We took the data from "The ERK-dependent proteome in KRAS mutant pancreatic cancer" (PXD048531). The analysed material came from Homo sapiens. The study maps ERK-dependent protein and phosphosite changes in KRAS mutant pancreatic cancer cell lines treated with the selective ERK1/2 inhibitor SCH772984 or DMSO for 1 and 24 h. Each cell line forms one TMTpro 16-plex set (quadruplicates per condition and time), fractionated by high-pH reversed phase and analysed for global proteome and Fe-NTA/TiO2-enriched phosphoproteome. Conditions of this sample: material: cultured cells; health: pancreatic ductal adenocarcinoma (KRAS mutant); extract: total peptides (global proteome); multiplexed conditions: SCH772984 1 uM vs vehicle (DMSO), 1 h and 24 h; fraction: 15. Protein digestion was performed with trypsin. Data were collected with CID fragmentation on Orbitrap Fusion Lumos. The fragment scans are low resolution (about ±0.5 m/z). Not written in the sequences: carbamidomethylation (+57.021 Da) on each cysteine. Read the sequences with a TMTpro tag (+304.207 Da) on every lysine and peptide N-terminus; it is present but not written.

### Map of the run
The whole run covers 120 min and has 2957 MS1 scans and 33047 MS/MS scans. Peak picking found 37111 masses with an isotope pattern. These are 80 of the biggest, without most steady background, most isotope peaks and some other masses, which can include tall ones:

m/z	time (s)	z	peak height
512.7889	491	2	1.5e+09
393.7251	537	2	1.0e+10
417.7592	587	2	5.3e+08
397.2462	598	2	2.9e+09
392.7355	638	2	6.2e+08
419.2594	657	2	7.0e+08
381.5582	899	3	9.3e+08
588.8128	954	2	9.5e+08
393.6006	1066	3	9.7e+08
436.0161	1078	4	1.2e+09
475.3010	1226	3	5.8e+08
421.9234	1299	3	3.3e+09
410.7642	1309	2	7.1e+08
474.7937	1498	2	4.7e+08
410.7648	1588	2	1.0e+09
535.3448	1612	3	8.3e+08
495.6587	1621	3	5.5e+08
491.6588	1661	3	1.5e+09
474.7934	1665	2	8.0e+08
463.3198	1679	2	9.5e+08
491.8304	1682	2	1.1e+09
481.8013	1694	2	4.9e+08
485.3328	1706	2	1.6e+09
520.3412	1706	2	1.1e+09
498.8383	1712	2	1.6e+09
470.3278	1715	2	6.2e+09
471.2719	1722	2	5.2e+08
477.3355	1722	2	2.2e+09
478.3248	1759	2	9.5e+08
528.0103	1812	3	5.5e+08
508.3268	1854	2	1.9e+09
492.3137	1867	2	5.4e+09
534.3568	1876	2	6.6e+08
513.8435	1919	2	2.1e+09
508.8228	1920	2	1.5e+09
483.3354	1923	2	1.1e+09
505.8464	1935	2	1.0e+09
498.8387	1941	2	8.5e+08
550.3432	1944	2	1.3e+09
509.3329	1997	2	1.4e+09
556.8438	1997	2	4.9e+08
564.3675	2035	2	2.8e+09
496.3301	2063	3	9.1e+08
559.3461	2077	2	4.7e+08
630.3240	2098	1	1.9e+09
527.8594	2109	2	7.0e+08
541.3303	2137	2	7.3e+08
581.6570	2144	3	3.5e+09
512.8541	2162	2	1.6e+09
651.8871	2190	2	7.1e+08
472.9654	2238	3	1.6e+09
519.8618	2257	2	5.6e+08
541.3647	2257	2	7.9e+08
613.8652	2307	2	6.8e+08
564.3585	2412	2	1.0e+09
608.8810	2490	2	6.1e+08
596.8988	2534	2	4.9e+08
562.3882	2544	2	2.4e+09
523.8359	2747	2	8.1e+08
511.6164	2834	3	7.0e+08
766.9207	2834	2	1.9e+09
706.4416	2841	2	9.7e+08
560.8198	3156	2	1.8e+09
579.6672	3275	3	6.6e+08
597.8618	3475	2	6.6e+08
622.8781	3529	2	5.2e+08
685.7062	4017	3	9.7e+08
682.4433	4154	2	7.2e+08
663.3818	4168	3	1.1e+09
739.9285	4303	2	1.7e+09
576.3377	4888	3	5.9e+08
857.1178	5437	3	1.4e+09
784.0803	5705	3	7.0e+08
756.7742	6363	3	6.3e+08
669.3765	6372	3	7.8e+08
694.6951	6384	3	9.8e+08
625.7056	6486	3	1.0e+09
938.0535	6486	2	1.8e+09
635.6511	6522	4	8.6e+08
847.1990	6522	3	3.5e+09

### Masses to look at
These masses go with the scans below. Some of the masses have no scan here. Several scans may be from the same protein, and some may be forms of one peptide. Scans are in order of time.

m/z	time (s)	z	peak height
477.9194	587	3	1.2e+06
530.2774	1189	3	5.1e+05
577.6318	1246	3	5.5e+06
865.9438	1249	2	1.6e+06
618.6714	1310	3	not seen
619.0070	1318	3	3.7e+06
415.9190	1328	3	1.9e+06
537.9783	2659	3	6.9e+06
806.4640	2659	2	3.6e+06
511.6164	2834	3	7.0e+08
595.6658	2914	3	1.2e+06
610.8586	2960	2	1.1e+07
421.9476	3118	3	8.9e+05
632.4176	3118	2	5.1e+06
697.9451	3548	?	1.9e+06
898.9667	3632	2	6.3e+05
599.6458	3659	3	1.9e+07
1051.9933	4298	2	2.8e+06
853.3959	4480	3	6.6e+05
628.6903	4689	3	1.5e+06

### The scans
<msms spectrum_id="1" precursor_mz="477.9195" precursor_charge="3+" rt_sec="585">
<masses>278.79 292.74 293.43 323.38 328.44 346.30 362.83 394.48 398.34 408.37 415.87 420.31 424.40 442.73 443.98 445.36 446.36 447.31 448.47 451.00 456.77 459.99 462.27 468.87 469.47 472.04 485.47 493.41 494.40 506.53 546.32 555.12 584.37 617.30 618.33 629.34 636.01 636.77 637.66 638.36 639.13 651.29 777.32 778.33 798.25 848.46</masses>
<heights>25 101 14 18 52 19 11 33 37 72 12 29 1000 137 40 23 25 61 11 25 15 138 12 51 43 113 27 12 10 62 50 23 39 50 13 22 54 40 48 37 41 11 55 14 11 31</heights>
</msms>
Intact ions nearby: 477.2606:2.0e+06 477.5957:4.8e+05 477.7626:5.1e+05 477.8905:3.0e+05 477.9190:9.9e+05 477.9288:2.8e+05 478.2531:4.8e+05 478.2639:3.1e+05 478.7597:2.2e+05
Likeliest peptide: AAHACATVGNR (0.99)
Source protein: Kelch domain-containing protein 2 (KLHDC2, Q9Y2U9)
Fragment matches: b_3(2+) 292.74 | b_5(2+) 408.37 | y_8(2+) 424.40 | y_4 445.36 | b_2 447.31 | b_2 13C 448.47 | precursor-18(3+) 472.04 | y_5 546.32 | b_3 584.37 | y_6 617.30 | y_6 13C 618.33 | b_10(2+) 629.34 | y_7 777.32 | y_7 13C 778.33 | y_8 848.46

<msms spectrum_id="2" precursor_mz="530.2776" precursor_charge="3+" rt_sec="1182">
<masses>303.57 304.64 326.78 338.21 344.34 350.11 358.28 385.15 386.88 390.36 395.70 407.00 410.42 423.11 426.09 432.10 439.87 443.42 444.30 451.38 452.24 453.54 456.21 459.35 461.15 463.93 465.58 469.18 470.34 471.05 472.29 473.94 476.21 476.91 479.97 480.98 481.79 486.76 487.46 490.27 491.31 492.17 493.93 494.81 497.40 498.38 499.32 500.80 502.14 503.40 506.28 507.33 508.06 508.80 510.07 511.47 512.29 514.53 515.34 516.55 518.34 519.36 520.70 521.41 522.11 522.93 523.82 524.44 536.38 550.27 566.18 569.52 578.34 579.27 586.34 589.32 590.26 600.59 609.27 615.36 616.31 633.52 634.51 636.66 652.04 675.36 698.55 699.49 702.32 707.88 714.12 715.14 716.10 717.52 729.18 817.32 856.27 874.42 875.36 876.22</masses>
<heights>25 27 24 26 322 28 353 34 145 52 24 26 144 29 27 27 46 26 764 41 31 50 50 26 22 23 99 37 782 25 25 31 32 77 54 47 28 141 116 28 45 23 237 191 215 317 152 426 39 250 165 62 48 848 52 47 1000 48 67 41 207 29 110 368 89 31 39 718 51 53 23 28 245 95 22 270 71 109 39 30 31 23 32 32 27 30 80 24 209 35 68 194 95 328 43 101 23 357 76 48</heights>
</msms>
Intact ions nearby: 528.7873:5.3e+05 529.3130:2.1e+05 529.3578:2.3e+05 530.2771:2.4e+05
Likeliest peptide: CLHGDIAQSQR (0.99)
Source protein: ATP-dependent RNA helicase DDX50 (DDX50, Q9BQ39)
Fragment matches: b_3(2+) 358.28 | b_4(2+) 386.88 | b_5(2+) 444.30 | y_9-18(2+) 497.40 | b_6(2+) 500.80 | y_9(2+) 506.28 | y_4 518.34 | y_4 13C 519.36 | precursor-18(3+) 524.44 | b_2 578.34 | b_2 13C 579.27 | y_5 589.32 | y_5 13C 590.26 | b_8(2+) 600.59 | y_6 702.32 | y_7 817.32 | y_8 874.42 | y_8 13C 875.36

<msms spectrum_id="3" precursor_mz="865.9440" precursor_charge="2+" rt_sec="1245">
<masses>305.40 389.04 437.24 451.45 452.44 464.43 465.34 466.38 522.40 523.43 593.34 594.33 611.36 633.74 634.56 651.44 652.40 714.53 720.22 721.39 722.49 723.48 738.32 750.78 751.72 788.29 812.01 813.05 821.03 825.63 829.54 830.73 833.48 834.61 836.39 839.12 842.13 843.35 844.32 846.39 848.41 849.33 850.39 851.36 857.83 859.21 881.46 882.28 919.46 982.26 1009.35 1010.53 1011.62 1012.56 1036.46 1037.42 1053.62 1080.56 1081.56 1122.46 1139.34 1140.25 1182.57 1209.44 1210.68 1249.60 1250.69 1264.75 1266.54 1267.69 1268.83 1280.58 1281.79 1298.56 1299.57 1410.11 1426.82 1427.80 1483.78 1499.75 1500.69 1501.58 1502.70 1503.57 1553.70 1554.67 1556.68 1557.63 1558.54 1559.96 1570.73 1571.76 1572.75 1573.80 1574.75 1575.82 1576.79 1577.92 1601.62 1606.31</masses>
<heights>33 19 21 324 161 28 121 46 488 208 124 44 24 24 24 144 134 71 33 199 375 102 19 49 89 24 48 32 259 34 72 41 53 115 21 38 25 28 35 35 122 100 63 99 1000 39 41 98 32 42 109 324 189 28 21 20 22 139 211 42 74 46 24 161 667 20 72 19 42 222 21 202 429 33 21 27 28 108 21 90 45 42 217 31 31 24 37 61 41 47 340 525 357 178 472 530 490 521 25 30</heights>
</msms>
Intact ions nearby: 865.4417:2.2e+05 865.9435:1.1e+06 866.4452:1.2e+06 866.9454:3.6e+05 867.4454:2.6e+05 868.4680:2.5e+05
Likeliest peptide: CQQCQAEAK (0.99)
Source protein: Protein PML (PML, P29590)
Fragment matches: a_1 437.24 | y_1 451.45 | b_1 465.34 | b_1 13C 466.38 | y_2 522.40 | y_2 13C 523.43 | b_2 593.34 | b_2 13C 594.33 | y_3 651.44 | b_3 721.39 | y_4 722.49 | y_4 13C 723.48 | y_5-17 833.48 | precursor-17(2+) 857.83 | b_4 881.46 | b_5 1009.35 | y_6 1010.53 | y_6 13C 1011.62 | b_6 1080.56 | b_7 1209.44 | y_8-17 1249.60 | b_8 1280.58

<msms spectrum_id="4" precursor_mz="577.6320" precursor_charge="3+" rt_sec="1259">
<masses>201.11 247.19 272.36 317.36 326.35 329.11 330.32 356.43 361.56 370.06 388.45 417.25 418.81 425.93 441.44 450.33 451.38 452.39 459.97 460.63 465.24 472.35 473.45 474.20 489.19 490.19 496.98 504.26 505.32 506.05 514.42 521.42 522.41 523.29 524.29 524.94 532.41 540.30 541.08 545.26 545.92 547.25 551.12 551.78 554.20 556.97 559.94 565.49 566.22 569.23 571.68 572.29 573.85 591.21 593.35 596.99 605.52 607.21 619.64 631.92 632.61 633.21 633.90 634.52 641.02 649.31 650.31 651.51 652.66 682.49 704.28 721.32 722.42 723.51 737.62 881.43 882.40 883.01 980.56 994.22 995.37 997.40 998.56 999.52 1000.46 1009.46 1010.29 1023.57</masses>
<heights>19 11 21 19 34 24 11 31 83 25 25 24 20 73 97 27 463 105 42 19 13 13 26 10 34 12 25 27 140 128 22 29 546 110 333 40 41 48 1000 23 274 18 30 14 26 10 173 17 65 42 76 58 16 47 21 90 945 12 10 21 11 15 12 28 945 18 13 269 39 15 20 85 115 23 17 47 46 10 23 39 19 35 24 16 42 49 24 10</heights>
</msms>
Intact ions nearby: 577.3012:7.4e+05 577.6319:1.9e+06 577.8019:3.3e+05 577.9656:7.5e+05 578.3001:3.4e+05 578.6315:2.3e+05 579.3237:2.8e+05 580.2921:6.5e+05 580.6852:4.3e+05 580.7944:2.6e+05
The same neutral mass as scan 3, in a different charge state and at about the same time. Recurring here: that scan's b_2, b_3, b_4, b_5, y_1, y_2, y_3 and y_4.
Likeliest peptide: CQQCQAEAK (0.99)
Source protein: Protein PML (PML, P29590)
Fragment matches: y_4(2+) or b_3(2+) 361.56 | y_5(2+) 425.93 | b_4(2+) 441.44 | y_1 451.38 | y_1 13C 452.39 | b_5(2+) or y_2-17 505.32 | y_6(2+) 506.05 | y_2 522.41 | y_2 13C 523.29 | b_6(2+) 541.08 | b_2 593.35 | b_7(2+) 605.52 | b_8(2+) 641.02 | y_3 651.51 | y_3 13C 652.66 | b_3 721.32 | y_4 722.42 | y_4 13C 723.51 | b_4 881.43 | b_5 1009.46 | b_5 13C 1010.29

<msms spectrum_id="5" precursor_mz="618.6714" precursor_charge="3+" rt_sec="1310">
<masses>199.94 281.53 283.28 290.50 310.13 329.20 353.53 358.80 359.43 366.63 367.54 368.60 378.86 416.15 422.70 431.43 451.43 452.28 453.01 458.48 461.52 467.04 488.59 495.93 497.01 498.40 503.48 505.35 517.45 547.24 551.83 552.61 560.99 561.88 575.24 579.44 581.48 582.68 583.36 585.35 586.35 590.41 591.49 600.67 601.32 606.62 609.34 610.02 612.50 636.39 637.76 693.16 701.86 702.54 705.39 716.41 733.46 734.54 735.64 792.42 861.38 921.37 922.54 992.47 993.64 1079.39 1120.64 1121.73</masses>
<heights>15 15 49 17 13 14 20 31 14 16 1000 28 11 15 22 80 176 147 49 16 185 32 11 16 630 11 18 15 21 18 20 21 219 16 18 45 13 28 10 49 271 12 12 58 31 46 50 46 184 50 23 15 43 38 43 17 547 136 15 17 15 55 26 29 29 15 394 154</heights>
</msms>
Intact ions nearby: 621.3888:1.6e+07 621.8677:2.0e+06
Likeliest peptide: NQASSEAQPGQK with an M+1 precursor (0.99)
Source protein: F-box only protein 6 (FBXO6, Q9NRD1)
Fragment matches: y_4(2+) 367.54 | y_5(2+) 431.43 | y_1 451.43 | b_6(2+) 461.52 | y_6(2+) 467.04 | b_7(2+) 497.01 | b_8(2+) 560.99 | y_2 579.44 | b_3-17 601.32 | precursor-18(3+) 612.50 | y_3 636.39 | b_10(2+) 637.76 | b_11(2+) 701.86 | b_4 705.39 | y_4 733.46 | y_4 13C 734.54 | b_6 921.37 | b_6 13C 922.54 | b_7 992.47 | b_8 1120.64 | b_8 13C 1121.73

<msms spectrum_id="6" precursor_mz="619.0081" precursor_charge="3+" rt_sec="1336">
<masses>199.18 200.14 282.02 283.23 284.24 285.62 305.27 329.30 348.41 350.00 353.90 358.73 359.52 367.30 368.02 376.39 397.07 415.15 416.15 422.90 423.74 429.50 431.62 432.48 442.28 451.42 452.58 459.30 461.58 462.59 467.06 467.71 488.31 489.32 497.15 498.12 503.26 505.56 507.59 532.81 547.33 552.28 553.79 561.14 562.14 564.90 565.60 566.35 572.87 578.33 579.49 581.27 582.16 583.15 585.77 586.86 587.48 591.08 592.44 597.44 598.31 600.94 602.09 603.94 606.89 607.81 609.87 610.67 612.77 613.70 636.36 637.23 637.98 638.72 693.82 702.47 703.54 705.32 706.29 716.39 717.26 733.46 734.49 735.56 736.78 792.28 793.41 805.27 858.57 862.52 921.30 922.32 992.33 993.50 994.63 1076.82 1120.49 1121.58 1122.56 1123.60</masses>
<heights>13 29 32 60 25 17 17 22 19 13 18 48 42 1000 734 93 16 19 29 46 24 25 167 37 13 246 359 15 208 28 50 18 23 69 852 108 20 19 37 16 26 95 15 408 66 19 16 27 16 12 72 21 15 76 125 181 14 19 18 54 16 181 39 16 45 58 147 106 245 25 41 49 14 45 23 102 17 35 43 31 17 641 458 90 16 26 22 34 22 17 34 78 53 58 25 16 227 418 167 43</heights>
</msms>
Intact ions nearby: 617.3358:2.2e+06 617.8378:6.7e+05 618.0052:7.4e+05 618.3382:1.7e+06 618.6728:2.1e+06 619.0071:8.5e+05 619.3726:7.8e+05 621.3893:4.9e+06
Likeliest peptide: NQASSEAQPGQK with an M+2 precursor (0.40); alternatively N[Deamidated]QASSEAQPGQK with an M+1 precursor (0.40); alternatively NQ[Deamidated]ASSEAQPGQK with an M+1 precursor (0.10); alternatively NQASSEAQ[Deamidated]PGQK with an M+1 precursor (0.05)
Deamidation and a 13C precursor both add about 1 Da.
Source protein: F-box only protein 6 (FBXO6, Q9NRD1)
Fragment matches (first sequence): y_4(2+) 367.30 | y_5(2+) 431.62 | y_1 451.42 | b_6-18(2+) 452.58 | b_6(2+) 461.58 | b_7(2+) 497.15 | b_2 547.33 | b_8(2+) 561.14 | y_2 579.49 | precursor-18(3+) 612.77 | y_3 636.36 | b_4 705.32 | y_4-17 716.39 | y_4-17 13C 717.26 | y_4 733.46 | b_5 792.28 | b_8 1120.49

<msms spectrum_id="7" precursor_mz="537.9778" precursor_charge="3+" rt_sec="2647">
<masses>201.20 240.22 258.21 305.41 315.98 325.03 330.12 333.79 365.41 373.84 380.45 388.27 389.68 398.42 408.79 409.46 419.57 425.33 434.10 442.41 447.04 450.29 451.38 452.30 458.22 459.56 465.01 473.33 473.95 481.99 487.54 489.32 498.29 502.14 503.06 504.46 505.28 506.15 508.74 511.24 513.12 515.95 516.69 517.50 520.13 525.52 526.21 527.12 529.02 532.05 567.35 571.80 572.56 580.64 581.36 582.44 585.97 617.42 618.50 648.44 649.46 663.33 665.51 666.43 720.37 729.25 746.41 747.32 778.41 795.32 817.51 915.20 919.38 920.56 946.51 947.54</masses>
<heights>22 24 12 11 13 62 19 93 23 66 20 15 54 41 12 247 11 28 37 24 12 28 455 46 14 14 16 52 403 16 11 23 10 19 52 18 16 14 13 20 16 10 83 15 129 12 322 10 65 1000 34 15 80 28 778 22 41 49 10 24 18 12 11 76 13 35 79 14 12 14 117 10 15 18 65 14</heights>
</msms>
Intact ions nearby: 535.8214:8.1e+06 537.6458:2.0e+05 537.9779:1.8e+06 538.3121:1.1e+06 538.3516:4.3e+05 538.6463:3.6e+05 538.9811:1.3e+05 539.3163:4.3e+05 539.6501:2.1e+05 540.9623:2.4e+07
Likeliest peptide: ALQEAEQSK (0.99)
Source protein: E3 ubiquitin-protein ligase TRIM47 (TRIM47, Q96LD4)
Fragment matches: y_3(2+) 333.79 | b_4(2+) 373.84 | y_4(2+) 398.42 | b_5(2+) 409.46 | y_1 451.38 | y_1 13C 452.30 | b_6(2+) 473.95 | b_2 489.32 | precursor-18(3+) 532.05 | b_8-18(2+) 572.56 | b_8(2+) 581.36 | b_3 617.42 | b_3 13C 618.50 | y_3-18 648.44 | y_3 666.43 | b_4 746.41 | b_4 13C 747.32 | b_5 817.51 | b_6 946.51 | b_6 13C 947.54

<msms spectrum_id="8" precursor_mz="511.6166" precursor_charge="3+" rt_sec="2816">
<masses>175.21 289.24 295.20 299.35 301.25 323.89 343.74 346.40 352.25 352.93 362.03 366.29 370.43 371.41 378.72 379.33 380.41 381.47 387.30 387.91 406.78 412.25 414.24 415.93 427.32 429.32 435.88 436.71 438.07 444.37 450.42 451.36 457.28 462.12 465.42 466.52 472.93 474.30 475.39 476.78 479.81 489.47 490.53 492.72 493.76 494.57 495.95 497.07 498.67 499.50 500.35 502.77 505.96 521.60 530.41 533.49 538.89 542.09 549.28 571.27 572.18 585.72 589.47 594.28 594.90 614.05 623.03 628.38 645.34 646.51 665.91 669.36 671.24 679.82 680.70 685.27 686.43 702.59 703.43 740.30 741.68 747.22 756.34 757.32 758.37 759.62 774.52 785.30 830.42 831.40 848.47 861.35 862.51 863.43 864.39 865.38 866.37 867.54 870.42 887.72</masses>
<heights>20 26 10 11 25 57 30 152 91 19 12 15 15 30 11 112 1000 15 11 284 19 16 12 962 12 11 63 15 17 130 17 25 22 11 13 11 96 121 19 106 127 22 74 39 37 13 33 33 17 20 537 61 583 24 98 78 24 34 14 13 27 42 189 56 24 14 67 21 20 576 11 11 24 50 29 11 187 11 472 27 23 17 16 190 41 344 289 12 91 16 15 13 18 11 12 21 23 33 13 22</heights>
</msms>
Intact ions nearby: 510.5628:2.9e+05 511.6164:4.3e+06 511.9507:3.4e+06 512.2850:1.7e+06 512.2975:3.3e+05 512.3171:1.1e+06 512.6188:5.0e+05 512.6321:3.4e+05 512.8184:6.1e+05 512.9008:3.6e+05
Likeliest peptide: VEIIANDQGNR (0.65); alternatively VEILANDQGNR (0.30)
These differ only by I and L, which have the same mass.
Source protein: Heat shock cognate 71 kDa protein (HSPA8, P11142) (or a close relative)
Fragment matches (first sequence): y_1 175.21 | y_2 289.24 | y_3 346.40 | y_6(2+) 352.25 | b_4(2+) 380.41 | y_7(2+) 387.91 | b_5(2+) 415.93 | y_8(2+) 444.37 | b_6(2+) 472.93 | y_4 474.30 | y_4 13C 475.39 | precursor-18(3+) 505.96 | b_7(2+) 530.41 | b_2 533.49 | y_5 589.47 | b_9(2+) 623.03 | b_3 646.51 | y_6-17 686.43 | y_6 703.43 | b_4-18 741.68 | b_4 759.62 | y_7 774.52 | b_5 830.42 | b_5 13C 831.40 | y_8 887.72

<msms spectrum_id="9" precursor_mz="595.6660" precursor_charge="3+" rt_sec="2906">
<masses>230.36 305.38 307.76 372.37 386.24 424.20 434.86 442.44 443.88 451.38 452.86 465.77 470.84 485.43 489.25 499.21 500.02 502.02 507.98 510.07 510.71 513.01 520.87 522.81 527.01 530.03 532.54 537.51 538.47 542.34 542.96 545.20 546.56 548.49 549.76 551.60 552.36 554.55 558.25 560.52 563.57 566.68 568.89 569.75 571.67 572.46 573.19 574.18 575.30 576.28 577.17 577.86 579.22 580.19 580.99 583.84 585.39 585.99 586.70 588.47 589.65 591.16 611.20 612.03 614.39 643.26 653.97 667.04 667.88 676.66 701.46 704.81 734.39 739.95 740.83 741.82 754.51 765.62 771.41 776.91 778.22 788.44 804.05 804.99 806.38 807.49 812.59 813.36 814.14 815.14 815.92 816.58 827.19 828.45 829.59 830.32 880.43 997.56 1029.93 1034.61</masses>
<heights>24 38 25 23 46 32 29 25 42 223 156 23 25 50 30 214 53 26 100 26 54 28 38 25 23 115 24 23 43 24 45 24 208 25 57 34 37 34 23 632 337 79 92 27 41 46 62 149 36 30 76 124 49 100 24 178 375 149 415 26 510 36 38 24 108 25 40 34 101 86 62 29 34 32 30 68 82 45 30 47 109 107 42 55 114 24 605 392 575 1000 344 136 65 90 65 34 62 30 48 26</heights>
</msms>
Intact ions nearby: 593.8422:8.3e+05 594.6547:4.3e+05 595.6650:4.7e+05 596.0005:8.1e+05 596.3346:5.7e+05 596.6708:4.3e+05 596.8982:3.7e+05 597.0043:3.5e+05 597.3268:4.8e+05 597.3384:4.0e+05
Likeliest peptide: RFYPESSYK (0.99)
Source protein: Occludin (OCLN, Q16625)
Fragment matches: y_1 451.38 | y_6(2+) 507.98 | b_7(2+) 586.70 | y_2 614.39 | b_8(2+) 667.88 | y_3 701.46 | b_3-17 754.51 | y_4 788.44

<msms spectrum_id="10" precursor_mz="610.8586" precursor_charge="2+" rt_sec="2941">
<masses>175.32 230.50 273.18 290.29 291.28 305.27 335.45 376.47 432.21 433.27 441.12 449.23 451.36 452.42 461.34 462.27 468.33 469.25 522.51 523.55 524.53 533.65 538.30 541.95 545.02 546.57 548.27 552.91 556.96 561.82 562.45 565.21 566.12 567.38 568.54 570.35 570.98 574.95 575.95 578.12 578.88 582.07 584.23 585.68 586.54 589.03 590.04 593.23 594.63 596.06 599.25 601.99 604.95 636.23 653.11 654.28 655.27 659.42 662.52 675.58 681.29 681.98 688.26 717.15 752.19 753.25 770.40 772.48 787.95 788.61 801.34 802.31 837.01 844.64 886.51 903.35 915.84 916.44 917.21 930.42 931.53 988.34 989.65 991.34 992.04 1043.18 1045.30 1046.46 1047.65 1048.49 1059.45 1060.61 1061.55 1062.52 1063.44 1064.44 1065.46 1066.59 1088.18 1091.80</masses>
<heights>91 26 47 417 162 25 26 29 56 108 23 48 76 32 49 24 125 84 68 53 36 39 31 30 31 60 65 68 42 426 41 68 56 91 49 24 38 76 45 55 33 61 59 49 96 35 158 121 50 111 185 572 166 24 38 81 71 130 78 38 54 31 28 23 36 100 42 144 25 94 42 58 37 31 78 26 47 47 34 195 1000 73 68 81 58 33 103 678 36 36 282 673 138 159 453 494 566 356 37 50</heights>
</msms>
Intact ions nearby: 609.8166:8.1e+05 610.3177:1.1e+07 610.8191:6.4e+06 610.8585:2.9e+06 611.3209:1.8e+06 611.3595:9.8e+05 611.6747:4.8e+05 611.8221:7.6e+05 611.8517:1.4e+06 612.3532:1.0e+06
Likeliest peptide: QLLLNCR (0.90)
Source protein: F-box only protein 6 (FBXO6, Q9NRD1) (or a close relative)
Fragment matches: b_1 433.27 | y_3 449.23 | precursor-18(2+) 601.99 | b_3 659.42 | b_4 772.48 | b_5 886.51 | b_6 1046.46 | b_6 13C 1047.65

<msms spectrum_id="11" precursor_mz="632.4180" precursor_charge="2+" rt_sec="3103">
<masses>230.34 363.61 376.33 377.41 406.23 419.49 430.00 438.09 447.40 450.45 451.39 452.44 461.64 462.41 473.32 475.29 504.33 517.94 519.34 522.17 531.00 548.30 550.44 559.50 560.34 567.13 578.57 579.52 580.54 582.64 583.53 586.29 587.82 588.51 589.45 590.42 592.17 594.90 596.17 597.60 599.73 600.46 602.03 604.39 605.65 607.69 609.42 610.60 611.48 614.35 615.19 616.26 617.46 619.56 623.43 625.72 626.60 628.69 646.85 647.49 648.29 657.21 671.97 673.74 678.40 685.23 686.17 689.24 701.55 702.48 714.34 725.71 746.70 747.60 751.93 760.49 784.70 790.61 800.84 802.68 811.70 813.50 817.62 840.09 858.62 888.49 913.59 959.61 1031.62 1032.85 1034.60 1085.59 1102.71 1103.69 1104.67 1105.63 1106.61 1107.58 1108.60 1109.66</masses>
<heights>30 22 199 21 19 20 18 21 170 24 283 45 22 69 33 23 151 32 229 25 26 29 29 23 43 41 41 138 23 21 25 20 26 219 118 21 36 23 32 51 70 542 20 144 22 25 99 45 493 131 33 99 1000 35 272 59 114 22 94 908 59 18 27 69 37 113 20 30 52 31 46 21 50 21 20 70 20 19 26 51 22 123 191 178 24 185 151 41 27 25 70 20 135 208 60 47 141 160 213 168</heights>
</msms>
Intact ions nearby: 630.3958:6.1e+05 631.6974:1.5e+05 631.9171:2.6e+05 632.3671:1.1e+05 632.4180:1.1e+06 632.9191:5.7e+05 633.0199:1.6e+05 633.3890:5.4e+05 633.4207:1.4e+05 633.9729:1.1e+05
Likeliest peptide: AAGLPVK (0.99)
Source protein: Major centromere autoantigen B (CENPB, P07199)
Fragment matches: b_1 376.33 | b_1 13C 377.41 | b_2 447.40 | y_1 451.39 | y_1 13C 452.44 | b_3 504.33 | y_2 550.44 | b_4 617.46 | precursor-18(2+) 623.43 | y_3 647.49 | b_6 813.50 | y_5 817.62

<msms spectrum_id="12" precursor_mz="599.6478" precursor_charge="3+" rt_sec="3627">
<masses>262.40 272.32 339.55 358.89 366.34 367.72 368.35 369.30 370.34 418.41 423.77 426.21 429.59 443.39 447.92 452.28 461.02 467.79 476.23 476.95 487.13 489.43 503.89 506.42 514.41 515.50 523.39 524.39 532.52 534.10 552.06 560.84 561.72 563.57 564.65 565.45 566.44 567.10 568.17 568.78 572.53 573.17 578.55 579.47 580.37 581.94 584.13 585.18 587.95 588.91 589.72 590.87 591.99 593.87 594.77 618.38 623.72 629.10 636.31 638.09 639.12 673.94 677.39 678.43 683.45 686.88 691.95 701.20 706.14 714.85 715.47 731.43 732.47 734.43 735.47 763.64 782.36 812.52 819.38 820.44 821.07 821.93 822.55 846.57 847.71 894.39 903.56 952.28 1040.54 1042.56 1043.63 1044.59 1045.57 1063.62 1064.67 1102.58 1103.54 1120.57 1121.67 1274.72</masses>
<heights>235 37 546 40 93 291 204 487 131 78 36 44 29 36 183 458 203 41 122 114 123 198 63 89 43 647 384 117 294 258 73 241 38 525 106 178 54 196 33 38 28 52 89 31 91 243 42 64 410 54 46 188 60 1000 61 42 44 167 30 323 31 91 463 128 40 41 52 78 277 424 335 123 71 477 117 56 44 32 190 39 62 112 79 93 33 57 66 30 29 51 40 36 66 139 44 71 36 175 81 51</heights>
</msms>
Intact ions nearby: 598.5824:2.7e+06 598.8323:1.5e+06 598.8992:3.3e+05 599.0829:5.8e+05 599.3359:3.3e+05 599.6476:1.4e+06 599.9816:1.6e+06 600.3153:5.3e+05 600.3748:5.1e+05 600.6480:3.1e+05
Likeliest peptide: LALEDGCGPGPGPPR (0.99)
Source protein: E3 ubiquitin-protein ligase TRIM47 (TRIM47, Q96LD4)
Fragment matches: y_5(2+) 262.40 | y_2 272.32 | y_7(2+) 339.55 | b_4(2+) 366.34 | y_8(2+) 367.72 | y_3 369.30 | y_3 13C 370.34 | b_1 418.41 | y_9(2+) 447.92 | b_6(2+) 452.28 | y_10(2+) 476.23 | b_2 489.43 | y_5-17 506.42 | y_5 523.39 | y_5 13C 524.39 | b_7(2+) 532.52 | y_11(2+) 534.10 | b_8(2+) 560.84 | y_6 580.37 | precursor-18(3+) 593.87 | b_10-18(2+) 629.10 | b_10(2+) 638.09 | y_7 677.39 | y_7 13C 678.43 | b_12-18(2+) 706.14 | b_12(2+) 714.85 | b_4 731.43 | b_4 13C 732.47 | y_8 734.43 | y_8 13C 735.47 | b_5 846.57 | b_5 13C 847.71 | y_9 894.39 | b_6 903.56 | b_7-18 1045.57 | b_7 1063.62 | b_7 13C 1064.67 | b_8-18 1102.58 | b_8-18 13C 1103.54 | b_8 1120.57 | b_8 13C 1121.67 | b_10 1274.72

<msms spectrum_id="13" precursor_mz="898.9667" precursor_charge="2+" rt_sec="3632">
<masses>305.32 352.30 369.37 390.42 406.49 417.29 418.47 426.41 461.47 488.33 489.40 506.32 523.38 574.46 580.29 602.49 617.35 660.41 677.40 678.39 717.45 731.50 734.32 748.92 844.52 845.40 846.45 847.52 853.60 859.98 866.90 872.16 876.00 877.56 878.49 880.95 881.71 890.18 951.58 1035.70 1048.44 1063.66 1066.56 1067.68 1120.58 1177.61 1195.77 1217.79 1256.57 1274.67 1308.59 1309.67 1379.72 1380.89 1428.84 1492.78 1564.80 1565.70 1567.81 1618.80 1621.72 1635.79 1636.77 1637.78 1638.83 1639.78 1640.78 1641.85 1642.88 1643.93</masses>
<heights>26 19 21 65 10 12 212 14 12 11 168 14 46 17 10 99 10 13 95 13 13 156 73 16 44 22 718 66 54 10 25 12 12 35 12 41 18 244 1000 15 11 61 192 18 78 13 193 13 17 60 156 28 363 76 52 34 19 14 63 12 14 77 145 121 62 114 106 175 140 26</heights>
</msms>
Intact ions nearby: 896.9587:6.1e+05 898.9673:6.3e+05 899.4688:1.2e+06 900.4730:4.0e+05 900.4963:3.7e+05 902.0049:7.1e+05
The same neutral mass as scan 12, in a different charge state and at about the same time. Shared peaks include scan 12's b_5, b_7, b_8, b_10, y_3, y_5, y_7 and y_8.
Likeliest peptide: LALEDGCGPGPGPPR (0.99)
Source protein: E3 ubiquitin-protein ligase TRIM47 (TRIM47, Q96LD4)
Fragment matches: y_3 369.37 | a_1 390.42 | b_1 418.47 | b_2 489.40 | y_5 523.38 | b_3 602.49 | y_7 677.40 | y_7 13C 678.39 | b_4 731.50 | y_8 734.32 | b_5 846.45 | b_5 13C 847.52 | y_9-17 877.56 | y_9-17 13C 878.49 | precursor-18(2+) 890.18 | y_10 951.58 | b_7 1063.66 | y_11 1066.56 | y_11 13C 1067.68 | b_8 1120.58 | y_12 1195.77 | b_10 1274.67 | y_13 1308.59 | y_13 13C 1309.67 | y_14 1379.72 | y_14 13C 1380.89 | b_12 1428.84

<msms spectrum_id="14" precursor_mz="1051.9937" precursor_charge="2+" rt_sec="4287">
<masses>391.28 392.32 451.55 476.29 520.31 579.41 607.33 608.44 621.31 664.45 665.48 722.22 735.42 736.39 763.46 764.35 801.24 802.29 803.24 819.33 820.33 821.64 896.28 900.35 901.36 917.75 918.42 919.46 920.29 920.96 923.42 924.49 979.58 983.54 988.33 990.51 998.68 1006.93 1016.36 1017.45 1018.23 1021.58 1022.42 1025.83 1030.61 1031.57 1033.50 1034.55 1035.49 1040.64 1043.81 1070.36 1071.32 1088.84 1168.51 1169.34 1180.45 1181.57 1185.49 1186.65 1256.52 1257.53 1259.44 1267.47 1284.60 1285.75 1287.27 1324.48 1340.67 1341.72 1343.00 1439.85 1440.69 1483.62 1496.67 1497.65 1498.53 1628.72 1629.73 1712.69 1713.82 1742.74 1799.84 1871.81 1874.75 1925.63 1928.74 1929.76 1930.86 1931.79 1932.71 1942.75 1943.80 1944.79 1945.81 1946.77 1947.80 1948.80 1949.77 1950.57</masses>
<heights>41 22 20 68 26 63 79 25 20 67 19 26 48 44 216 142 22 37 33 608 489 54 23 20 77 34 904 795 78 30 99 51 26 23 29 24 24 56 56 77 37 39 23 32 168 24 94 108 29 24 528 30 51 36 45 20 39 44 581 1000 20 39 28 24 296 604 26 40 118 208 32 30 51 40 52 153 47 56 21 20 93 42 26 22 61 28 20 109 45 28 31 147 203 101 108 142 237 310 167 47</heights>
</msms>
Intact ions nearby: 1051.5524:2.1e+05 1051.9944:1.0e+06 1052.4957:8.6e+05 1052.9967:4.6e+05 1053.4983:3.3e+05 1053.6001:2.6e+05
Likeliest peptide: GNMGVCFDVPTTESER (0.99)
Source protein: ATP-dependent RNA helicase DDX50 (DDX50, Q9BQ39)
Fragment matches: y_3 391.28 | b_2 476.29 | y_4 520.31 | a_3 579.41 | b_3 607.33 | b_3 13C 608.44 | y_5 621.31 | b_4 664.45 | b_4 13C 665.48 | y_6 722.22 | a_5 735.42 | b_5 763.46 | y_7-17 802.29 | y_7 819.33 | y_8-18 900.35 | y_8-17 901.36 | y_8 918.42 | b_6 923.42 | b_6 13C 924.49 | y_9-17 1016.36 | y_9 1033.50 | precursor-17(2+) 1043.81 | b_7 1070.36 | b_8-17 1168.51 | b_8-17 13C 1169.34 | y_10 1180.45 | b_8 1185.49 | a_9 1256.52 | b_9-17 1267.47 | b_9 1284.60 | y_11 1340.67 | y_13 1496.67 | b_13 1712.69 | b_14 1799.84 | b_15 1928.74

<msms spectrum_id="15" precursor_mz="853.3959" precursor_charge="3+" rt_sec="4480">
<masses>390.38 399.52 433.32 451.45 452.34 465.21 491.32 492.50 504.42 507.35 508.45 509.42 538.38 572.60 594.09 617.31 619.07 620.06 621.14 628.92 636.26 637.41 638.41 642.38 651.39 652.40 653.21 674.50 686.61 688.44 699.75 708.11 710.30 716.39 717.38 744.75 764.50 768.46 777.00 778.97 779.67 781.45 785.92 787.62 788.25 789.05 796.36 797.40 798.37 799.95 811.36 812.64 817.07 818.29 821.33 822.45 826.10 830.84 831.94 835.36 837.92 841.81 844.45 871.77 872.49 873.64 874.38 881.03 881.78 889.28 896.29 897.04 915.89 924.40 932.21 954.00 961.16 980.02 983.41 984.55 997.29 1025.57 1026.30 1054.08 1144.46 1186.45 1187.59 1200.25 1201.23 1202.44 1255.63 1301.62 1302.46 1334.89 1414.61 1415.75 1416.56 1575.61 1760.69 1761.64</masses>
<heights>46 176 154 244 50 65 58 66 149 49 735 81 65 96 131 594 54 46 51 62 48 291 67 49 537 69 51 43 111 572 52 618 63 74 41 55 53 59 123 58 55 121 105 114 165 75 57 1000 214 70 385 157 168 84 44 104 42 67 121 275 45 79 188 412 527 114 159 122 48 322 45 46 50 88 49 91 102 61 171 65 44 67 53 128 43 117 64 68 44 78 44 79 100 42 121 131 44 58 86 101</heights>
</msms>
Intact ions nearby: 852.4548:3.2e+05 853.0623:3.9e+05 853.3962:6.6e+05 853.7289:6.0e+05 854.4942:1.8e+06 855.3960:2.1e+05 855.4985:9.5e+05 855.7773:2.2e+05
Likeliest peptide: none found

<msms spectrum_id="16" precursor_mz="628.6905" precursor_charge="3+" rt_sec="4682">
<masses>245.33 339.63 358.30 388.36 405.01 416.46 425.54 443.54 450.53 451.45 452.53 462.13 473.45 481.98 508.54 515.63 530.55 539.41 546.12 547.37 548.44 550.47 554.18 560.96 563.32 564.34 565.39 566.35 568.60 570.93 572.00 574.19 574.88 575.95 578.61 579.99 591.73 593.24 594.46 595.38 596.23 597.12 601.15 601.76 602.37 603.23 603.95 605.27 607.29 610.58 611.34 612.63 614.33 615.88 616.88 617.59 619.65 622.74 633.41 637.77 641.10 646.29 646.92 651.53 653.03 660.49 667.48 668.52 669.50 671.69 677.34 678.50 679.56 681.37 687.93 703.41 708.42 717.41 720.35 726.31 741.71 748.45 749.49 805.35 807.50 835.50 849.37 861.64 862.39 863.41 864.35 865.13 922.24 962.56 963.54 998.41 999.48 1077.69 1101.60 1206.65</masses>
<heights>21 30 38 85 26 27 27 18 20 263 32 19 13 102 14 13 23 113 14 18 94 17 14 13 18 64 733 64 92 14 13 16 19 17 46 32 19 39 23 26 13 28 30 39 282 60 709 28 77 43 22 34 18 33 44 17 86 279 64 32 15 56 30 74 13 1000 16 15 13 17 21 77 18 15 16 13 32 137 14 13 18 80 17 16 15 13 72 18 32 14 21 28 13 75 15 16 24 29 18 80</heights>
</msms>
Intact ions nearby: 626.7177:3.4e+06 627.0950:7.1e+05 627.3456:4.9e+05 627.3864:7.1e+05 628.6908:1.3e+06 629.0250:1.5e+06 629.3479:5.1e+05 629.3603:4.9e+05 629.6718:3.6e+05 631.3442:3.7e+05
Likeliest peptide: SLQSELDEINK (0.99)
Source protein: Occludin (OCLN, Q16625)
Fragment matches: y_1 451.45 | y_1 13C 452.53 | b_6(2+) 481.98 | b_7(2+) 539.41 | y_2-17 548.44 | y_2 565.39 | y_2 13C 566.35 | b_8(2+) 603.95 | precursor-18(3+) 622.74 | b_3 633.41 | b_9(2+) or y_3-18 660.49 | y_3 678.50 | y_3 13C 679.56 | b_10-18(2+) 708.42 | b_10(2+) 717.41 | b_6 962.56 | b_6 13C 963.54 | b_7 1077.69 | b_8 1206.65

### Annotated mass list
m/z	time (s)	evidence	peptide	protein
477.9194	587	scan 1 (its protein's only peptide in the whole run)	AAHACATVGNR	KLHDC2 (rests on one peptide)
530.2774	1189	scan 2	CLHGDIAQSQR	DDX50
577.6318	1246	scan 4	CQQCQAEAK	PML
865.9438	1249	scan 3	CQQCQAEAK	PML
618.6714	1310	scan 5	NQASSEAQPGQK with an M+1 precursor	FBXO6
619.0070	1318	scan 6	NQASSEAQPGQK with an M+2 precursor (uncertain)	FBXO6
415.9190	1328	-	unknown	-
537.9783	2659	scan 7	ALQEAEQSK	TRIM47
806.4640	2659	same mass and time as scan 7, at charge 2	ALQEAEQSK	TRIM47
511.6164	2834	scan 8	VEIIANDQGNR (I or L uncertain)	HSPA8 (or a close relative)
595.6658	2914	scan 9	RFYPESSYK	OCLN
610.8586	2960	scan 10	QLLLNCR	FBXO6 (or a close relative)
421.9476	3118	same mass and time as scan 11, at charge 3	AAGLPVK	CENPB
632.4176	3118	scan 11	AAGLPVK	CENPB
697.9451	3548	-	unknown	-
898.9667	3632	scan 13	LALEDGCGPGPGPPR	TRIM47
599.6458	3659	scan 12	LALEDGCGPGPGPPR	TRIM47
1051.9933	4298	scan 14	GNMGVCFDVPTTESER	DDX50
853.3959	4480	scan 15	unknown	-
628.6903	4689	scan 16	SLQSELDEINK	OCLN

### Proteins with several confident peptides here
- Scans 2 and 14: 2 peptides of ATP-dependent RNA helicase DDX50 (DDX50, Q9BQ39). These scans cover residues 417-427 and 628-643 of its 737 residues.
- Scans 5, 6 and 10: 2 peptides of F-box only protein 6 (FBXO6, Q9NRD1). These scans cover residues 32-38 and 264-275 of its 293 residues. 1 of the peptides could also come from a close relative.
- Scans 7, 12 and 13: 2 peptides of E3 ubiquitin-protein ligase TRIM47 (TRIM47, Q96LD4). These scans cover residues 222-230 and 341-355 of its 638 residues.
- Scans 9 and 16: 2 peptides of Occludin (OCLN, Q16625). These scans cover residues 335-343 and 445-455 of its 522 residues.